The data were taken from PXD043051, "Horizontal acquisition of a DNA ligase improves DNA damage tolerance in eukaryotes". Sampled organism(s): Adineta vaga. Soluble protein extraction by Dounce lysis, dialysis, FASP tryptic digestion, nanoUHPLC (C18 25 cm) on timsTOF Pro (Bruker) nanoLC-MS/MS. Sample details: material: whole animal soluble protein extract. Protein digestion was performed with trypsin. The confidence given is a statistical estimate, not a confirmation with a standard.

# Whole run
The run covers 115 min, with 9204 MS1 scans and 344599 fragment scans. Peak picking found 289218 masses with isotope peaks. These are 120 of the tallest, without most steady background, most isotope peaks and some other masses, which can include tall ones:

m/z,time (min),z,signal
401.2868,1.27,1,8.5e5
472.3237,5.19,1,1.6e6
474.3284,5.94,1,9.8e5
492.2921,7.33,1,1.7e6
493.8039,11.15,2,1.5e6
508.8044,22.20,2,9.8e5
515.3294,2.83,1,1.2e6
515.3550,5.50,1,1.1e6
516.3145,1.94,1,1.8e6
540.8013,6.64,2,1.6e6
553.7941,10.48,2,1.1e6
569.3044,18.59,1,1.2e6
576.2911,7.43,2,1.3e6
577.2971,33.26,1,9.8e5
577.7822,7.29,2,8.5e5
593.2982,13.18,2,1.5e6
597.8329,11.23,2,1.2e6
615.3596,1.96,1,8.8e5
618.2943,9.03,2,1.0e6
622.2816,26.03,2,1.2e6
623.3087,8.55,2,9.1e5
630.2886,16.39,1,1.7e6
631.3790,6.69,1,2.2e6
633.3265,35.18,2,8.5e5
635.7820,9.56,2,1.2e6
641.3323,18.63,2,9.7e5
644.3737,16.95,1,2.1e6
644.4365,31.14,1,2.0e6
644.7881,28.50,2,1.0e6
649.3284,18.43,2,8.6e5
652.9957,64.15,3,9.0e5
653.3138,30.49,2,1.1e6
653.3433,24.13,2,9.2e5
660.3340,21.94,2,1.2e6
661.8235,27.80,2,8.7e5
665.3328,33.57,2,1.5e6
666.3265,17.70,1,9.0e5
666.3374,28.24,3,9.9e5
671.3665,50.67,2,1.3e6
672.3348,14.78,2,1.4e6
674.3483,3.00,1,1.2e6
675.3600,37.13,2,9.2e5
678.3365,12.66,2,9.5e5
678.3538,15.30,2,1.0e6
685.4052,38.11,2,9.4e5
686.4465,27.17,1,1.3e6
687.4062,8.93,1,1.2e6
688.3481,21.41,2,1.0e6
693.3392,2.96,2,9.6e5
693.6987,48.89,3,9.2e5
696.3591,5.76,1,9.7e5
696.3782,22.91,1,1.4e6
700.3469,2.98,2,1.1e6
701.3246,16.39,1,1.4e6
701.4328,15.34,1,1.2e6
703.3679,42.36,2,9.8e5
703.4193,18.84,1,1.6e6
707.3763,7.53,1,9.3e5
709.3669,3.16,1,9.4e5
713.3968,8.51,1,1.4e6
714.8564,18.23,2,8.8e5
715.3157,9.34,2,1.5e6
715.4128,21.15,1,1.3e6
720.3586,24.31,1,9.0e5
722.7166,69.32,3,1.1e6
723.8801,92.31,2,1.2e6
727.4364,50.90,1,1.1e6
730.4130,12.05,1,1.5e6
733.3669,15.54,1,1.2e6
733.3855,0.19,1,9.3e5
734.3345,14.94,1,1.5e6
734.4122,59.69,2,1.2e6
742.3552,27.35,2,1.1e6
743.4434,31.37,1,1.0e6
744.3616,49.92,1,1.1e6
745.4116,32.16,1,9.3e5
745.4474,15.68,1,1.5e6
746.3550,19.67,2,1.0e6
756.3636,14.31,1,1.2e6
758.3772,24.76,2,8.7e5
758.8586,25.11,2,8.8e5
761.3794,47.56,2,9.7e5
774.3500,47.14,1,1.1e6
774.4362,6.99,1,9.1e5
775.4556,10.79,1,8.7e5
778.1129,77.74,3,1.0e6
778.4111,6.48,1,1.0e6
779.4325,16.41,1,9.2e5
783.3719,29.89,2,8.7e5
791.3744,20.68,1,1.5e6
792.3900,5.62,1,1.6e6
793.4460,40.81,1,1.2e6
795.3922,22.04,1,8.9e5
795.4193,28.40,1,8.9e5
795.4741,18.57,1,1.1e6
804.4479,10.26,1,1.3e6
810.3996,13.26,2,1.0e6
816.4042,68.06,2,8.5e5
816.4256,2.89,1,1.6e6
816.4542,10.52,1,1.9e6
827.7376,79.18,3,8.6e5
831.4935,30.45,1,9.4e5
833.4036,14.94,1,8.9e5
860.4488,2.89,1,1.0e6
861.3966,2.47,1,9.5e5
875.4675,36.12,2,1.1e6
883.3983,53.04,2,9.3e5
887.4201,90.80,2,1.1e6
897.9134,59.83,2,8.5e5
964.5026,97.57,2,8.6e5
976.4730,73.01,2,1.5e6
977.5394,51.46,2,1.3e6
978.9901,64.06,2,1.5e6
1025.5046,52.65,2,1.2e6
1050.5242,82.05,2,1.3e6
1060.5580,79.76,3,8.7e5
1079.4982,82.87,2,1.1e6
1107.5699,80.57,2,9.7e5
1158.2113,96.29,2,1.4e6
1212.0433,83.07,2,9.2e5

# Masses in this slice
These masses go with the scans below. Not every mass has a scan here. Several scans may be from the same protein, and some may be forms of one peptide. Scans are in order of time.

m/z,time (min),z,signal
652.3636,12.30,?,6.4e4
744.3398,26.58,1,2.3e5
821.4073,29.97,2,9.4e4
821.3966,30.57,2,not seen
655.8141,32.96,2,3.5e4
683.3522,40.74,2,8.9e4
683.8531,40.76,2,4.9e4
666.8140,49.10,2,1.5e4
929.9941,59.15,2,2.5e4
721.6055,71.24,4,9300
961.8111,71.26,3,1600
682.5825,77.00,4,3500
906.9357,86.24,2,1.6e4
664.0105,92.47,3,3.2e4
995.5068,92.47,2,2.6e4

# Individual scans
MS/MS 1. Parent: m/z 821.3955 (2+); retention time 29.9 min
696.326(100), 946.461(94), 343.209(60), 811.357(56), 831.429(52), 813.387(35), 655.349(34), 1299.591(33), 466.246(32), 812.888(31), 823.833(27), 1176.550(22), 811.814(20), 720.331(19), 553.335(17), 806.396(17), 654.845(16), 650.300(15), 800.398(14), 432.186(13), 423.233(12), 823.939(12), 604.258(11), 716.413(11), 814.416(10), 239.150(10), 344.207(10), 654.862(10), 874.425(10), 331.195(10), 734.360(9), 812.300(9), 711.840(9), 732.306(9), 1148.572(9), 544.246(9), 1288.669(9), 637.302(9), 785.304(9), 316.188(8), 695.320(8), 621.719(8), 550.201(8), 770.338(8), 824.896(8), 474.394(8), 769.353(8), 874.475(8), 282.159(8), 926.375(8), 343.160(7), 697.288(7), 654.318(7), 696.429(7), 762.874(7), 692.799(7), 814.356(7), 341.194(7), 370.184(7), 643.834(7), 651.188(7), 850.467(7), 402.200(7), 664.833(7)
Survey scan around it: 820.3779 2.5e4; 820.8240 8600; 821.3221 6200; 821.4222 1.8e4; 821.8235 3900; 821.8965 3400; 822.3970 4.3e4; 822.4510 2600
Possible identities: {"SVRPLYDDSE(+14.02)YQR": "90%"}
Fragment assignments:
696.326: y_5+
946.461: b_8+
343.209: b_3+
811.357: y_6+
831.429: b_7+
813.387: prec-NH3++ M+1
1299.591: y_10+
466.246: y_3+
812.888: prec-NH3++
1176.550: b_10+
553.335: b_5+
650.300: y_10++
423.233: b_4-NH3+
604.258: internal PLYDD
716.413: b_6+
814.416: b_7-NH3+
769.353: y_12-NH3++
926.375: y_7+

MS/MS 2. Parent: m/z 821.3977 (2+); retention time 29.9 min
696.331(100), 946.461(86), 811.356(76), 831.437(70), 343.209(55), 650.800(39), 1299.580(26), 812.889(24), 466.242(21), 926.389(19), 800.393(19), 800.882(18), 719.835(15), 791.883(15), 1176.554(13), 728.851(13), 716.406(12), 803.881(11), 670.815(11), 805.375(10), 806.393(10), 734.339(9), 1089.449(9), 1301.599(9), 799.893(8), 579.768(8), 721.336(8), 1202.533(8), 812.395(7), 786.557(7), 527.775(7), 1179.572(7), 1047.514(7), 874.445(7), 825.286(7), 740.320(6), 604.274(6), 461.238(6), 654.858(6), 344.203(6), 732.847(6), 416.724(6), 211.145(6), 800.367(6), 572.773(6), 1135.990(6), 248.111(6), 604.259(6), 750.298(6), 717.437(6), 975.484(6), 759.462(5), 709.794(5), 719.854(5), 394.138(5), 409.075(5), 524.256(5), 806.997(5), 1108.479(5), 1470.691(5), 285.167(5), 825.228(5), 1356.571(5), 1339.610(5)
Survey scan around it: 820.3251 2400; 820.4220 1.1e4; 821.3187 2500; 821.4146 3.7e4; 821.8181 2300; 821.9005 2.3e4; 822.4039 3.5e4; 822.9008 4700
Same neutral mass and time as scan 1, whose b_7+, b_8+, b_10+, y_3+, y_5+, y_6+, y_7+ and y_10+ recur. So it is probably the same peptide, although on its own this scan gives no match.
Possible identities: no reliable match

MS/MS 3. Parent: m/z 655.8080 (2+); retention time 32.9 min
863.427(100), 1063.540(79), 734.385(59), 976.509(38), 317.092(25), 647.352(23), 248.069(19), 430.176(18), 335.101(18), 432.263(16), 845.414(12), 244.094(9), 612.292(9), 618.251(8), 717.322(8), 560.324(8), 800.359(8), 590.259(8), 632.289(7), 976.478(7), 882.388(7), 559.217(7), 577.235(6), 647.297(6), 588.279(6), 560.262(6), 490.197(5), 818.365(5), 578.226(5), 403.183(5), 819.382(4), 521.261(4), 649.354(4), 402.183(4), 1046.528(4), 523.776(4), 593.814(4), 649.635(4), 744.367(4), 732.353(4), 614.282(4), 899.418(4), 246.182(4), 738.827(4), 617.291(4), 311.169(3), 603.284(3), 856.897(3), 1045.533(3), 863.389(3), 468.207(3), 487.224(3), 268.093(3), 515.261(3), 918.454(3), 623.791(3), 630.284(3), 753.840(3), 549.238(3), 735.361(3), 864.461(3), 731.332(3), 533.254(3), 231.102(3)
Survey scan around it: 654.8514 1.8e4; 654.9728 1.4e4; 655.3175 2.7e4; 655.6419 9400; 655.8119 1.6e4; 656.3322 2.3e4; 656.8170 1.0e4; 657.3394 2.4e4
Possible identities: {"SC(+57.02)SIESSQWVK": "99%"}
Fragment assignments:
863.427: y_7+
1063.540: y_9+
734.385: y_6+
976.509: y_8+
317.092: b_3-H2O+
647.352: y_5+
248.069: b_2+
430.176: b_4-H2O+
335.101: b_3+
432.263: y_3+
845.414: y_7-H2O+
612.292: y_10++
560.324: y_4+
559.217: b_5-H2O+
577.235: b_5+
647.297: prec-NH3++
490.197: internal C(+57.02)SIE
1046.528: y_9-NH3+
246.182: y_2+
603.284: y_10-H2O++
1045.533: y_9-H2O+
549.238: a_5+

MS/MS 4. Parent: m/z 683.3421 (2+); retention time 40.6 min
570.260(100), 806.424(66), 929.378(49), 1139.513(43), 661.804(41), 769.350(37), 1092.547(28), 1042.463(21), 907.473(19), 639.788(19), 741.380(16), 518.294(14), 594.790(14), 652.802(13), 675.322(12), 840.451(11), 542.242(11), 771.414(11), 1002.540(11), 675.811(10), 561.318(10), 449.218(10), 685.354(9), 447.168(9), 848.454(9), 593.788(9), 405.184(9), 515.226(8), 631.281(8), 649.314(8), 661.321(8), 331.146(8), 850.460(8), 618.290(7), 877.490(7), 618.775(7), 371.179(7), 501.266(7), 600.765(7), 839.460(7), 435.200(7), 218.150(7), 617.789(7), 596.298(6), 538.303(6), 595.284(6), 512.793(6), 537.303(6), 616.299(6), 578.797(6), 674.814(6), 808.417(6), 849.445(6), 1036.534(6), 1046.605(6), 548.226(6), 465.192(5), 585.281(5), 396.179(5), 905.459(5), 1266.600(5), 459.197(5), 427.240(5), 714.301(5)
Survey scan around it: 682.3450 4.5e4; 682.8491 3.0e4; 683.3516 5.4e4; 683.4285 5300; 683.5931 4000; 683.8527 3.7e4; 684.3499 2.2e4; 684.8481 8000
Possible identities: {"LIPLC(+57.02)SSQYER": "75%"}
Fragment assignments:
570.260: y_9++
929.378: y_7+
1139.513: y_9+
769.350: y_6+
1042.463: y_8+
771.414: b_7+
449.218: y_3-H2O+
618.290: y_10-NH3++
595.284: y_4+
465.192: y_7++

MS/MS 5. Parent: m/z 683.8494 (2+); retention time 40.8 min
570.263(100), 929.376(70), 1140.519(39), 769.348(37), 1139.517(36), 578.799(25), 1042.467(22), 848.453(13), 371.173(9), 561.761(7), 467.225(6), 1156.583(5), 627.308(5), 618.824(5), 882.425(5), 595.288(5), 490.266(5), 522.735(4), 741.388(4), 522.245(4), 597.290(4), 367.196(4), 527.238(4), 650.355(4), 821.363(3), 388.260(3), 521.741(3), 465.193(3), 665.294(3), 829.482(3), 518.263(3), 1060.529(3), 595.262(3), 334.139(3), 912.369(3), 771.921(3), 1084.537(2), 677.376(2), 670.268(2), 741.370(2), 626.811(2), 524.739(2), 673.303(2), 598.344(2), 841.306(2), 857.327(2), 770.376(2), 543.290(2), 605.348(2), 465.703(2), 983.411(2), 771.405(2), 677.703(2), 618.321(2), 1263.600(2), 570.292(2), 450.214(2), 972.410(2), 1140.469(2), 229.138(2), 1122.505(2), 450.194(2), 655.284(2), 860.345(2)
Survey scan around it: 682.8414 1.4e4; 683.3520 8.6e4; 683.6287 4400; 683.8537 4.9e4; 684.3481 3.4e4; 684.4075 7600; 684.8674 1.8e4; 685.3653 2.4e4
Possible identities: {"LIPLC(+57.02)SSQYER via the M+1 peak": "99%"}
Fragment assignments:
570.263: y_9++
929.376: y_7+
1140.519: y_9+ M+1
769.348: y_6+
1139.517: y_9+
1042.467: y_8+
371.173: internal PLC(+57.02)
467.225: y_3+
627.308: y_10++ M+1
882.425: b_8-NH3+
595.288: y_4+
522.245: y_8++ M+1
521.741: y_8++
465.193: y_7++
665.294: y_5-NH3+
912.369: y_7-NH3+
626.811: y_10++
673.303: internal PLC(+57.02)SSQ
771.405: b_7+
1122.505: y_9-NH3+
450.194: y_3-NH3+

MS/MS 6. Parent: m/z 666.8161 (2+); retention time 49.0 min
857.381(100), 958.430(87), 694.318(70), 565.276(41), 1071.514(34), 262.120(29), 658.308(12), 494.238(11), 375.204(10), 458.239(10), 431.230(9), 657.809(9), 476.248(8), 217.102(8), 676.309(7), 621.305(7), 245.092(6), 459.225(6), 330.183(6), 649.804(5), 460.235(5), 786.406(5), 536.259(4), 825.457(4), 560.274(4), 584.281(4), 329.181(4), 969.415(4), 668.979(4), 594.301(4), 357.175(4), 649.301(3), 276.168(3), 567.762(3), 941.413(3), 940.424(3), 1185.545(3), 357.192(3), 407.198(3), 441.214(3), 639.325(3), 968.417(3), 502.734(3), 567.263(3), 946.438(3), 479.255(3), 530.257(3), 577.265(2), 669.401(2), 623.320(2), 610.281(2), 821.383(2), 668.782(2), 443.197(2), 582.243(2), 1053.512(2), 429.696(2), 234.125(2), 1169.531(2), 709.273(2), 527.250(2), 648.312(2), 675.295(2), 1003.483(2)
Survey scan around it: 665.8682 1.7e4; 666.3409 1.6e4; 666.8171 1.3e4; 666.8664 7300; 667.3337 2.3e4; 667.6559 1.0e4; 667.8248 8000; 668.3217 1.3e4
Possible identities: {"FNLTYEASMTR": "99%"}
Fragment assignments:
857.381: y_7+
958.430: y_8+
694.318: y_6+
565.276: y_5+
1071.514: y_9+
262.120: b_2+
658.308: prec-NH3++
494.238: y_4+
375.204: b_3+
458.239: b_4-H2O+
657.809: prec-H2O++
476.248: b_4+
676.309: y_6-H2O+
621.305: b_5-H2O+
245.092: b_2-NH3+
459.225: b_4-NH3+
536.259: y_9++
584.281: y_10-H2O++
329.181: internal NLT
276.168: y_2+
941.413: y_8-NH3+
940.424: y_8-H2O+
1185.545: y_10+
357.192: b_3-H2O+
639.325: b_5+
821.383: b_7-H2O+
1053.512: y_9-H2O+
234.125: a_2+
527.250: y_9-H2O++

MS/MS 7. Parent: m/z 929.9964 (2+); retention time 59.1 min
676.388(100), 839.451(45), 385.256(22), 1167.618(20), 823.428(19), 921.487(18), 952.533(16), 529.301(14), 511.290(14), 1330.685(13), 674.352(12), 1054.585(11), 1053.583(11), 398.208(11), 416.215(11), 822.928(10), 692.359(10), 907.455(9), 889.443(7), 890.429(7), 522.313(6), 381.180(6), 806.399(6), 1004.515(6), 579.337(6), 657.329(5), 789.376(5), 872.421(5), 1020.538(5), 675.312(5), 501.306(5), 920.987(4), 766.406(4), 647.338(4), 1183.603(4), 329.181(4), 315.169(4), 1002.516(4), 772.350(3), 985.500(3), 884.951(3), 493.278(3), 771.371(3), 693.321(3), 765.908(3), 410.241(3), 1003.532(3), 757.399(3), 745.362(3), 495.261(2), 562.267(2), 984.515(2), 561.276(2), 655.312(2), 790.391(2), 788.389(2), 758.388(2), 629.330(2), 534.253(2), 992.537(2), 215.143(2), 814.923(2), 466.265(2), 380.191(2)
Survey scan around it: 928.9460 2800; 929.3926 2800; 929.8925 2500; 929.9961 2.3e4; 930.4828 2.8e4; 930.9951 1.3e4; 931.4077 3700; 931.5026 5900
Possible identities: unassigned

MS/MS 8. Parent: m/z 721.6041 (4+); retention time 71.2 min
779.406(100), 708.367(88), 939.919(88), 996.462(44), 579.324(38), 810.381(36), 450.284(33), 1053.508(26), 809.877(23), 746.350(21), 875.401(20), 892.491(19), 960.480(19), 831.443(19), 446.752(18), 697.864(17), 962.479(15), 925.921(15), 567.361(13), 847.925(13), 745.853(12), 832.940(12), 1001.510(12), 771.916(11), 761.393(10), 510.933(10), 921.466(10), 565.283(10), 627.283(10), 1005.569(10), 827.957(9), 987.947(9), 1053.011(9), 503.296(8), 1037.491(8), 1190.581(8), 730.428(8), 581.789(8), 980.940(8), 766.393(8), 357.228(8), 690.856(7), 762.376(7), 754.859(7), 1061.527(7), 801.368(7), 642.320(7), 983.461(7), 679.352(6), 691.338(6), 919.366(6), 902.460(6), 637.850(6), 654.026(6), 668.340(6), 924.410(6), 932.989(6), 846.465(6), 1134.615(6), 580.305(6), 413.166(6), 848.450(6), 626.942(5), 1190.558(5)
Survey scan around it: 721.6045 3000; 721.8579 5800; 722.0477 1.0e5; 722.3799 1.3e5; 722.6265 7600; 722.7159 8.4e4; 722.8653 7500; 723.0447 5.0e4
Possible identities: {"TVRPIYDDTEYHQMEVLAEDFRR": "90%"}
Fragment assignments:
939.919: b_15++
810.381: b_13++ M+1
809.877: b_13++
746.350: b_12++ M+1
875.401: b_14++
960.480: b_8+
567.361: b_5+
745.853: b_12++
565.283: y_13+++
1037.491: b_17-NH3++
730.428: b_6+
980.940: b_16-NH3++
357.228: b_3+
1061.527: b_9+
801.368: b_13-NH3++
626.942: b_15+++
1190.558: b_10+

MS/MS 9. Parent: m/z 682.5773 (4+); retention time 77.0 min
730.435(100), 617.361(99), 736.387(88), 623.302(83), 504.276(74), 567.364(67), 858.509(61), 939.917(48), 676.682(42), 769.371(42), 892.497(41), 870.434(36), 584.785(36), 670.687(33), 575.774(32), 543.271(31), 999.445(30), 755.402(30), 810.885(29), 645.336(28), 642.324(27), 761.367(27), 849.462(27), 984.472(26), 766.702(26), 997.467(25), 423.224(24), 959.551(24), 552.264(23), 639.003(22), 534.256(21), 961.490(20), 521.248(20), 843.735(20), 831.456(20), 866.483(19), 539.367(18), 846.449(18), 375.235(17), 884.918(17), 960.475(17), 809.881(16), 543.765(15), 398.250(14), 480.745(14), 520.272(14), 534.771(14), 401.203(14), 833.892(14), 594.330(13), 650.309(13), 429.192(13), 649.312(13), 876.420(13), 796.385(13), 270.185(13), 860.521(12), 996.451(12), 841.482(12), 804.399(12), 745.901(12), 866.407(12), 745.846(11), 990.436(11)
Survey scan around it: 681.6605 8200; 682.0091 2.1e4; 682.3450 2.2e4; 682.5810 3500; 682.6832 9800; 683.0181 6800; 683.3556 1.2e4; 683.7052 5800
Compared with scan 8, the neutral mass is about 156.11 Da lighter. Shared peaks include that scan's b_5+, b_6+, b_8+, b_12++, b_13++ and b_15++.
Possible identities: {"TVRPIYDDTEYHQMEVLAEDFR": "90%"}
Fragment assignments:
730.435: b_6+
567.364: b_5+
939.917: b_15++
769.371: y_12++
999.445: y_16++
849.462: y_7+
423.224: b_7++
539.367: a_5+
960.475: b_8+
809.881: b_13++
480.745: b_8++
833.892: y_13++
429.192: internal YHQ
866.407: b_14-H2O++
745.846: b_12++
990.436: y_16-H2O++
Another precursor seems to contribute: RLQDELDNTTQLLESIR, 3+, precursor 682.03. Ions: y_3+ 375.235, b_3+ 398.250, y_5+ 617.361, b_5+ 642.324, y_7+ 858.509, b_7+ 870.434, y_8+ 959.551

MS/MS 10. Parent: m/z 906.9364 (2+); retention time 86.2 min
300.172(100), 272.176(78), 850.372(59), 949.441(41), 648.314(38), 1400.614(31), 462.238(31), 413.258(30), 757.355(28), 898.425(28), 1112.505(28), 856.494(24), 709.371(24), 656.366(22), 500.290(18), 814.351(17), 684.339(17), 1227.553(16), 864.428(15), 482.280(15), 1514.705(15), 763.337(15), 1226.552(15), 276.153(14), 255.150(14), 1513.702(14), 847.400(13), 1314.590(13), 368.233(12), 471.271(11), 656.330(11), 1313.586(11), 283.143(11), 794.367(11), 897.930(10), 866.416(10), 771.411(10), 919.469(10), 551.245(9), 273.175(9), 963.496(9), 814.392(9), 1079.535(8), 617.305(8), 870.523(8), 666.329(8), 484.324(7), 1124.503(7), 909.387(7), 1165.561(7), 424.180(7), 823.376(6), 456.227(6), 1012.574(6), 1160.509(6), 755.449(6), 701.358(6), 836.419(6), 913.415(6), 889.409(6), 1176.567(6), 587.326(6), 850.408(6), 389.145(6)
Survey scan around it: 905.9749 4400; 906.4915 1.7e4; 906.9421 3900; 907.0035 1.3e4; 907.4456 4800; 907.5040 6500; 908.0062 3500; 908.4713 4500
Possible identities: {"WIISSNYVSDWWEK": "50%", "WLISSNYVSDWWEK": "50%"}
The I/L forms fit the peaks equally well.
Fragment assignments (first sequence):
300.172: b_2+
272.176: a_2+
850.372: y_6+
949.441: y_7+
648.314: y_4+
1400.614: y_11+
462.238: y_3+
413.258: b_3+
757.355: y_12++
898.425: prec-NH3++
1112.505: y_8+
500.290: b_4+
684.339: b_6-NH3+
1227.553: y_9+ M+1
864.428: b_7+
482.280: b_4-H2O+
1514.705: y_12+ M+1
763.337: y_5+
1226.552: y_9+
276.153: y_2+
1513.702: y_12+
847.400: b_7-NH3+
1314.590: y_10+ M+1
1313.586: y_10+
897.930: prec-H2O++
963.496: b_8+
1165.561: b_10+
701.358: b_6+
587.326: b_5+
389.145: internal SDW

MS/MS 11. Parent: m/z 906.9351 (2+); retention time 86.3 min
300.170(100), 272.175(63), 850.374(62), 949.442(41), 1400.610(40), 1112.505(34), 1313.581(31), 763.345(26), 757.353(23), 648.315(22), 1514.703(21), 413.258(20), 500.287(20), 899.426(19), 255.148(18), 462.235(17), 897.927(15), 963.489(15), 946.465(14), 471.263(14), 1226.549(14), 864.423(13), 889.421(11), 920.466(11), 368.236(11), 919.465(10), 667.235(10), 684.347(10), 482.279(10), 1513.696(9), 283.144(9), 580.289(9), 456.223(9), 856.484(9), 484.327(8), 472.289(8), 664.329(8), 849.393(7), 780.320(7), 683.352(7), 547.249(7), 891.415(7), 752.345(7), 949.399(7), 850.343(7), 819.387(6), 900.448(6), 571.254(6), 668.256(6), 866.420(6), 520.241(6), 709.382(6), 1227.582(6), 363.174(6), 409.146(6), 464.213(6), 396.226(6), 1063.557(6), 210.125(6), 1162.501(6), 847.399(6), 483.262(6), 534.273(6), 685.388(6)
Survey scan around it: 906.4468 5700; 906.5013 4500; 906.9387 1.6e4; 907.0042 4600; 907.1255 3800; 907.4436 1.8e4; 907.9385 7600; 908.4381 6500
Possible identities: {"WIISSNYVSDWWEK": "50%", "WLISSNYVSDWWEK": "50%"}
The I/L forms fit the peaks equally well.
Fragment assignments (first sequence):
300.170: b_2+
272.175: a_2+
850.374: y_6+
949.442: y_7+
1400.610: y_11+
1112.505: y_8+
1313.581: y_10+
763.345: y_5+
757.353: y_12++
648.315: y_4+
413.258: b_3+
500.287: b_4+
462.235: y_3+
897.927: prec-H2O++
963.489: b_8+
946.465: b_8-NH3+
1226.549: y_9+
864.423: b_7+
482.279: b_4-H2O+
1513.696: y_12+
472.289: a_4+
683.352: b_6-H2O+
464.213: internal SNYV
847.399: b_7-NH3+

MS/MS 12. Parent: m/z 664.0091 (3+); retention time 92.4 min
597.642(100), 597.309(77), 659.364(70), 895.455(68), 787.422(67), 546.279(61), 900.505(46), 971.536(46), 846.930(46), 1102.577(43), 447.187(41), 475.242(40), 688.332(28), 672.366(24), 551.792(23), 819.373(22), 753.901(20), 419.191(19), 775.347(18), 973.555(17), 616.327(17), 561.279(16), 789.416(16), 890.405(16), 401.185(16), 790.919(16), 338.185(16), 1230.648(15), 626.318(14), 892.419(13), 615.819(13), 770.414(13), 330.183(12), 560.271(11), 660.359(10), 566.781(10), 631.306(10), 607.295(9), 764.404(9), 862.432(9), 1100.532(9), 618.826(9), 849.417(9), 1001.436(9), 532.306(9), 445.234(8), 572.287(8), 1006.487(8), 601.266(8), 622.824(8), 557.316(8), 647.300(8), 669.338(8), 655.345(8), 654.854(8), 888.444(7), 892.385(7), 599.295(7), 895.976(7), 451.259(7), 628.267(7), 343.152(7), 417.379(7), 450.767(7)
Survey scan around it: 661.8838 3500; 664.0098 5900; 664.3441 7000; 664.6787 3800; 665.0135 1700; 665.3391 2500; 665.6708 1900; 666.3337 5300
Possible identities: {"LSPDAYIQMALQLAHYR": "99%"}
Fragment assignments:
597.642: y_15+++ M+1
597.309: y_15+++
659.364: y_5+
895.455: y_15++
787.422: y_6+
546.279: y_4+
900.505: y_7+
971.536: y_8+
846.930: y_14++
1102.577: y_9+
447.187: internal PDAY
475.242: y_3+
688.332: internal PDAYIQ
672.366: y_11++
551.792: y_9++
753.901: y_12++
789.416: y_13++
338.185: y_2+
1230.648: y_10+
626.318: y_16+++
615.819: y_10++
330.183: y_5++
560.271: internal PDAYI
647.300: b_6+
888.444: b_8+

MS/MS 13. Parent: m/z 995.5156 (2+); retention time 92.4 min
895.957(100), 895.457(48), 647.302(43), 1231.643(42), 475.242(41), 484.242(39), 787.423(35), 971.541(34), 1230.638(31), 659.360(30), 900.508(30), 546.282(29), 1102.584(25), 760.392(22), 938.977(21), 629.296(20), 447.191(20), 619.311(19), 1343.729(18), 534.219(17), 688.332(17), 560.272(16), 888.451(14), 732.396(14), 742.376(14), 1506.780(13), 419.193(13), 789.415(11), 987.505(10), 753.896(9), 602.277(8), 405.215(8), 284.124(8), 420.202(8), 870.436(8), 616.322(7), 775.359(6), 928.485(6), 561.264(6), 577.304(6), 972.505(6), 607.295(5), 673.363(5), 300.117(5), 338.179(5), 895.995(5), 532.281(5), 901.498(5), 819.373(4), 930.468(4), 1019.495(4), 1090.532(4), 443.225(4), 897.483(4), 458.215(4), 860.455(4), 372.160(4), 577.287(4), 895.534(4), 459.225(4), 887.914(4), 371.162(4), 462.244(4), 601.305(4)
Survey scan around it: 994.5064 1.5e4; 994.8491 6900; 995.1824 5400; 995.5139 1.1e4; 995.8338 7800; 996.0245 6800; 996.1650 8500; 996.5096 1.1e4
Same neutral mass as scan 12, in a different charge state and at about the same time. Recurring here: that scan's y_6+, y_7+, y_8+, y_9+, y_10+, y_12++, y_13++ and y_15++.
Possible identities: {"LSPDAYIQMALQLAHYR": "99%"}
Fragment assignments:
895.957: y_15++ M+1
895.457: y_15++
647.302: b_6+
1231.643: y_10+ M+1
475.242: y_3+
484.242: b_5+
787.423: y_6+
971.541: y_8+
1230.638: y_10+
659.360: y_5+
900.508: y_7+
546.282: y_4+
1102.584: y_9+
760.392: b_7+
938.977: y_16++
629.296: b_6-H2O+
447.191: internal PDAY
619.311: a_6+
1343.729: y_11+
688.332: internal PDAYIQ
560.272: internal PDAYI
888.451: b_8+
732.396: a_7+
742.376: b_7-H2O+
1506.780: y_12+
789.415: y_13++
753.896: y_12++
405.215: internal YIQ
284.124: internal PDA
870.436: b_8-H2O+
300.117: internal SPD
338.179: y_2+
930.468: y_16-NH3++
1019.495: b_9+
1090.532: b_10+
458.215: y_3-NH3+
860.455: a_8+

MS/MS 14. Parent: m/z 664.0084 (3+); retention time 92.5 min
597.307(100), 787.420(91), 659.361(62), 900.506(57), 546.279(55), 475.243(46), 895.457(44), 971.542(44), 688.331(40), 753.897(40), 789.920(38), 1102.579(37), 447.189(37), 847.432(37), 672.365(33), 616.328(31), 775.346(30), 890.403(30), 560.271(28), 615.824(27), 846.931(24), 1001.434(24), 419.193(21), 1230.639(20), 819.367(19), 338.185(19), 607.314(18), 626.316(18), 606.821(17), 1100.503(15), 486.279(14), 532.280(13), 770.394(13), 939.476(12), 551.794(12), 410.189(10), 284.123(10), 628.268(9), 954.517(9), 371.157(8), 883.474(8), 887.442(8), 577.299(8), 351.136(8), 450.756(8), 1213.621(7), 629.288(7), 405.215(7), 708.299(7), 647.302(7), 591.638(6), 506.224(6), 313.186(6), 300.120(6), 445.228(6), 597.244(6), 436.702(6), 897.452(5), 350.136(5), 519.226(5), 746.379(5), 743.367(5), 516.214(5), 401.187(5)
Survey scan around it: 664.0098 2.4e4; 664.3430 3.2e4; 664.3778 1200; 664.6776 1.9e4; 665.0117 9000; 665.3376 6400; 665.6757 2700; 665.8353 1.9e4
Same precursor as scan 12 and at about the same time. The peaks in common include scan 12's y_10+, y_10++, y_11++, y_12++, y_14++, y_15++, y_15+++ and y_16+++.
Possible identities: {"LSPDAYIQMALQLAHYR": "99%"}
Fragment assignments:
597.307: y_15+++
787.420: y_6+
659.361: y_5+
900.506: y_7+
546.279: y_4+
475.243: y_3+
895.457: y_15++
971.542: y_8+
688.331: internal PDAYIQ
753.897: y_12++
1102.579: y_9+
447.189: internal PDAY
847.432: y_14++ M+1
672.365: y_11++
616.328: y_10++ M+1
560.271: internal PDAYI
615.824: y_10++
846.931: y_14++
1230.639: y_10+
338.185: y_2+
607.314: y_10-NH3++
626.316: y_16+++
486.279: y_8++
770.394: y_6-NH3+
551.794: y_9++
284.123: internal PDA
954.517: y_8-NH3+
371.157: internal SPDA
883.474: y_7-NH3+
450.756: y_7++
1213.621: y_10-NH3+
629.288: b_6-H2O+
405.215: internal YIQ
647.302: b_6+
313.186: internal ALQ
300.120: internal SPD
350.136: internal DAY

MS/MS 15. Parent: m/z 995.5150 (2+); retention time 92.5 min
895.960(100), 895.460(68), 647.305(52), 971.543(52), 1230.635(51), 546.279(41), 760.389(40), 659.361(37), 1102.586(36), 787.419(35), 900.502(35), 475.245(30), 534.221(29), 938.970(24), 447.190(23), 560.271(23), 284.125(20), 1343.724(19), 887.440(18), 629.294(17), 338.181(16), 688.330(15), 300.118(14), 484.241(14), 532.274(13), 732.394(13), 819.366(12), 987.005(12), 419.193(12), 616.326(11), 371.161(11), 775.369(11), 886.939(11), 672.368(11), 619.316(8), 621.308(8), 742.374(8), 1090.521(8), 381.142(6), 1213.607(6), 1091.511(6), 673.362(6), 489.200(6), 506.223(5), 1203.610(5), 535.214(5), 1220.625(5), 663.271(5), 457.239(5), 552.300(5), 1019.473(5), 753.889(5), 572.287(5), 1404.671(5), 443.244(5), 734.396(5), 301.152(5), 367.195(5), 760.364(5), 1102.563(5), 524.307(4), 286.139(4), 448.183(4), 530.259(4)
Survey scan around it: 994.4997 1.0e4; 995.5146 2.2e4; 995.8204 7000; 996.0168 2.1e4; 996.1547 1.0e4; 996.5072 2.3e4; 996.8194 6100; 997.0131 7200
The same precursor as scan 13 and at about the same time. The peaks in common include scan 13's y_7+, y_8+, y_9+, y_10+, y_11+, y_12++, y_15++ and y_16++.
Possible identities: {"LSPDAYIQMALQLAHYR": "99%"}
Fragment assignments:
895.960: y_15++ M+1
895.460: y_15++
647.305: b_6+
971.543: y_8+
1230.635: y_10+
546.279: y_4+
760.389: b_7+
659.361: y_5+
1102.586: y_9+
787.419: y_6+
900.502: y_7+
475.245: y_3+
938.970: y_16++
447.190: internal PDAY
560.271: internal PDAYI
284.125: internal PDA
1343.724: y_11+
887.440: y_15-NH3++ M+1
629.294: b_6-H2O+
338.181: y_2+
688.330: internal PDAYIQ
300.118: internal SPD
484.241: b_5+
732.394: a_7+
987.005: prec-NH3++
886.939: y_15-NH3++
672.368: y_11++
742.374: b_7-H2O+
1090.521: b_10+
1213.607: y_10-NH3+
1203.610: b_11+
1019.473: b_9+
753.889: y_12++

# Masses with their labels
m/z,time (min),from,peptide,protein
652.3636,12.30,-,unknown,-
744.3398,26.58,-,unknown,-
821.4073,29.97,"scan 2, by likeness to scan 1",SVRPLYDDSE(+14.02)YQR,carnitine O-palmitoyltransferase (A0A813VJX6)
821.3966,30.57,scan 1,SVRPLYDDSE(+14.02)YQR,carnitine O-palmitoyltransferase (A0A813VJX6)
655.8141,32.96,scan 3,SC(+57.02)SIESSQWVK,a variant or close relative of carnitine O-palmitoyltransferase (A0A813VJX6)
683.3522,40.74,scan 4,LIPLC(+57.02)SSQYER (uncertain),"carnitine O-palmitoyltransferase (A0A813VJX6), if the peptide is right"
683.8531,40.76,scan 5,LIPLC(+57.02)SSQYER via the M+1 peak,carnitine O-palmitoyltransferase (A0A813VJX6)
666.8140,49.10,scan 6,FNLTYEASMTR,carnitine O-palmitoyltransferase (A0A813VJX6)
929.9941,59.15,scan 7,unknown,-
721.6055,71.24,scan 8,TVRPIYDDTEYHQMEVLAEDFRR,a variant or close relative of carnitine O-palmitoyltransferase (A0A813VJX6)
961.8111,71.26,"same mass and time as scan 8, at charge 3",TVRPIYDDTEYHQMEVLAEDFRR,a variant or close relative of carnitine O-palmitoyltransferase (A0A813VJX6)
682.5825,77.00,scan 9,TVRPIYDDTEYHQMEVLAEDFR,a variant or close relative of carnitine O-palmitoyltransferase (A0A813VJX6)
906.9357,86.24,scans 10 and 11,WIISSNYVSDWWEK (I or L uncertain),carnitine O-palmitoyltransferase (A0A813VJX6)
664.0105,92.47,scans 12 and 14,LSPDAYIQMALQLAHYR,carnitine O-palmitoyltransferase (A0A813VJX6)
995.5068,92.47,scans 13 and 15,LSPDAYIQMALQLAHYR,carnitine O-palmitoyltransferase (A0A813VJX6)

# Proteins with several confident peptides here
- Scans 1, 3, 5, 6, 8, 9, 10, 11, 12, 13, 14 and 15: 8 peptides of carnitine O-palmitoyltransferase (EDS130_LOCUS6711, A0A813VJX6, Adineta ricciae) or of its close relatives. Scan 4 may belong here too.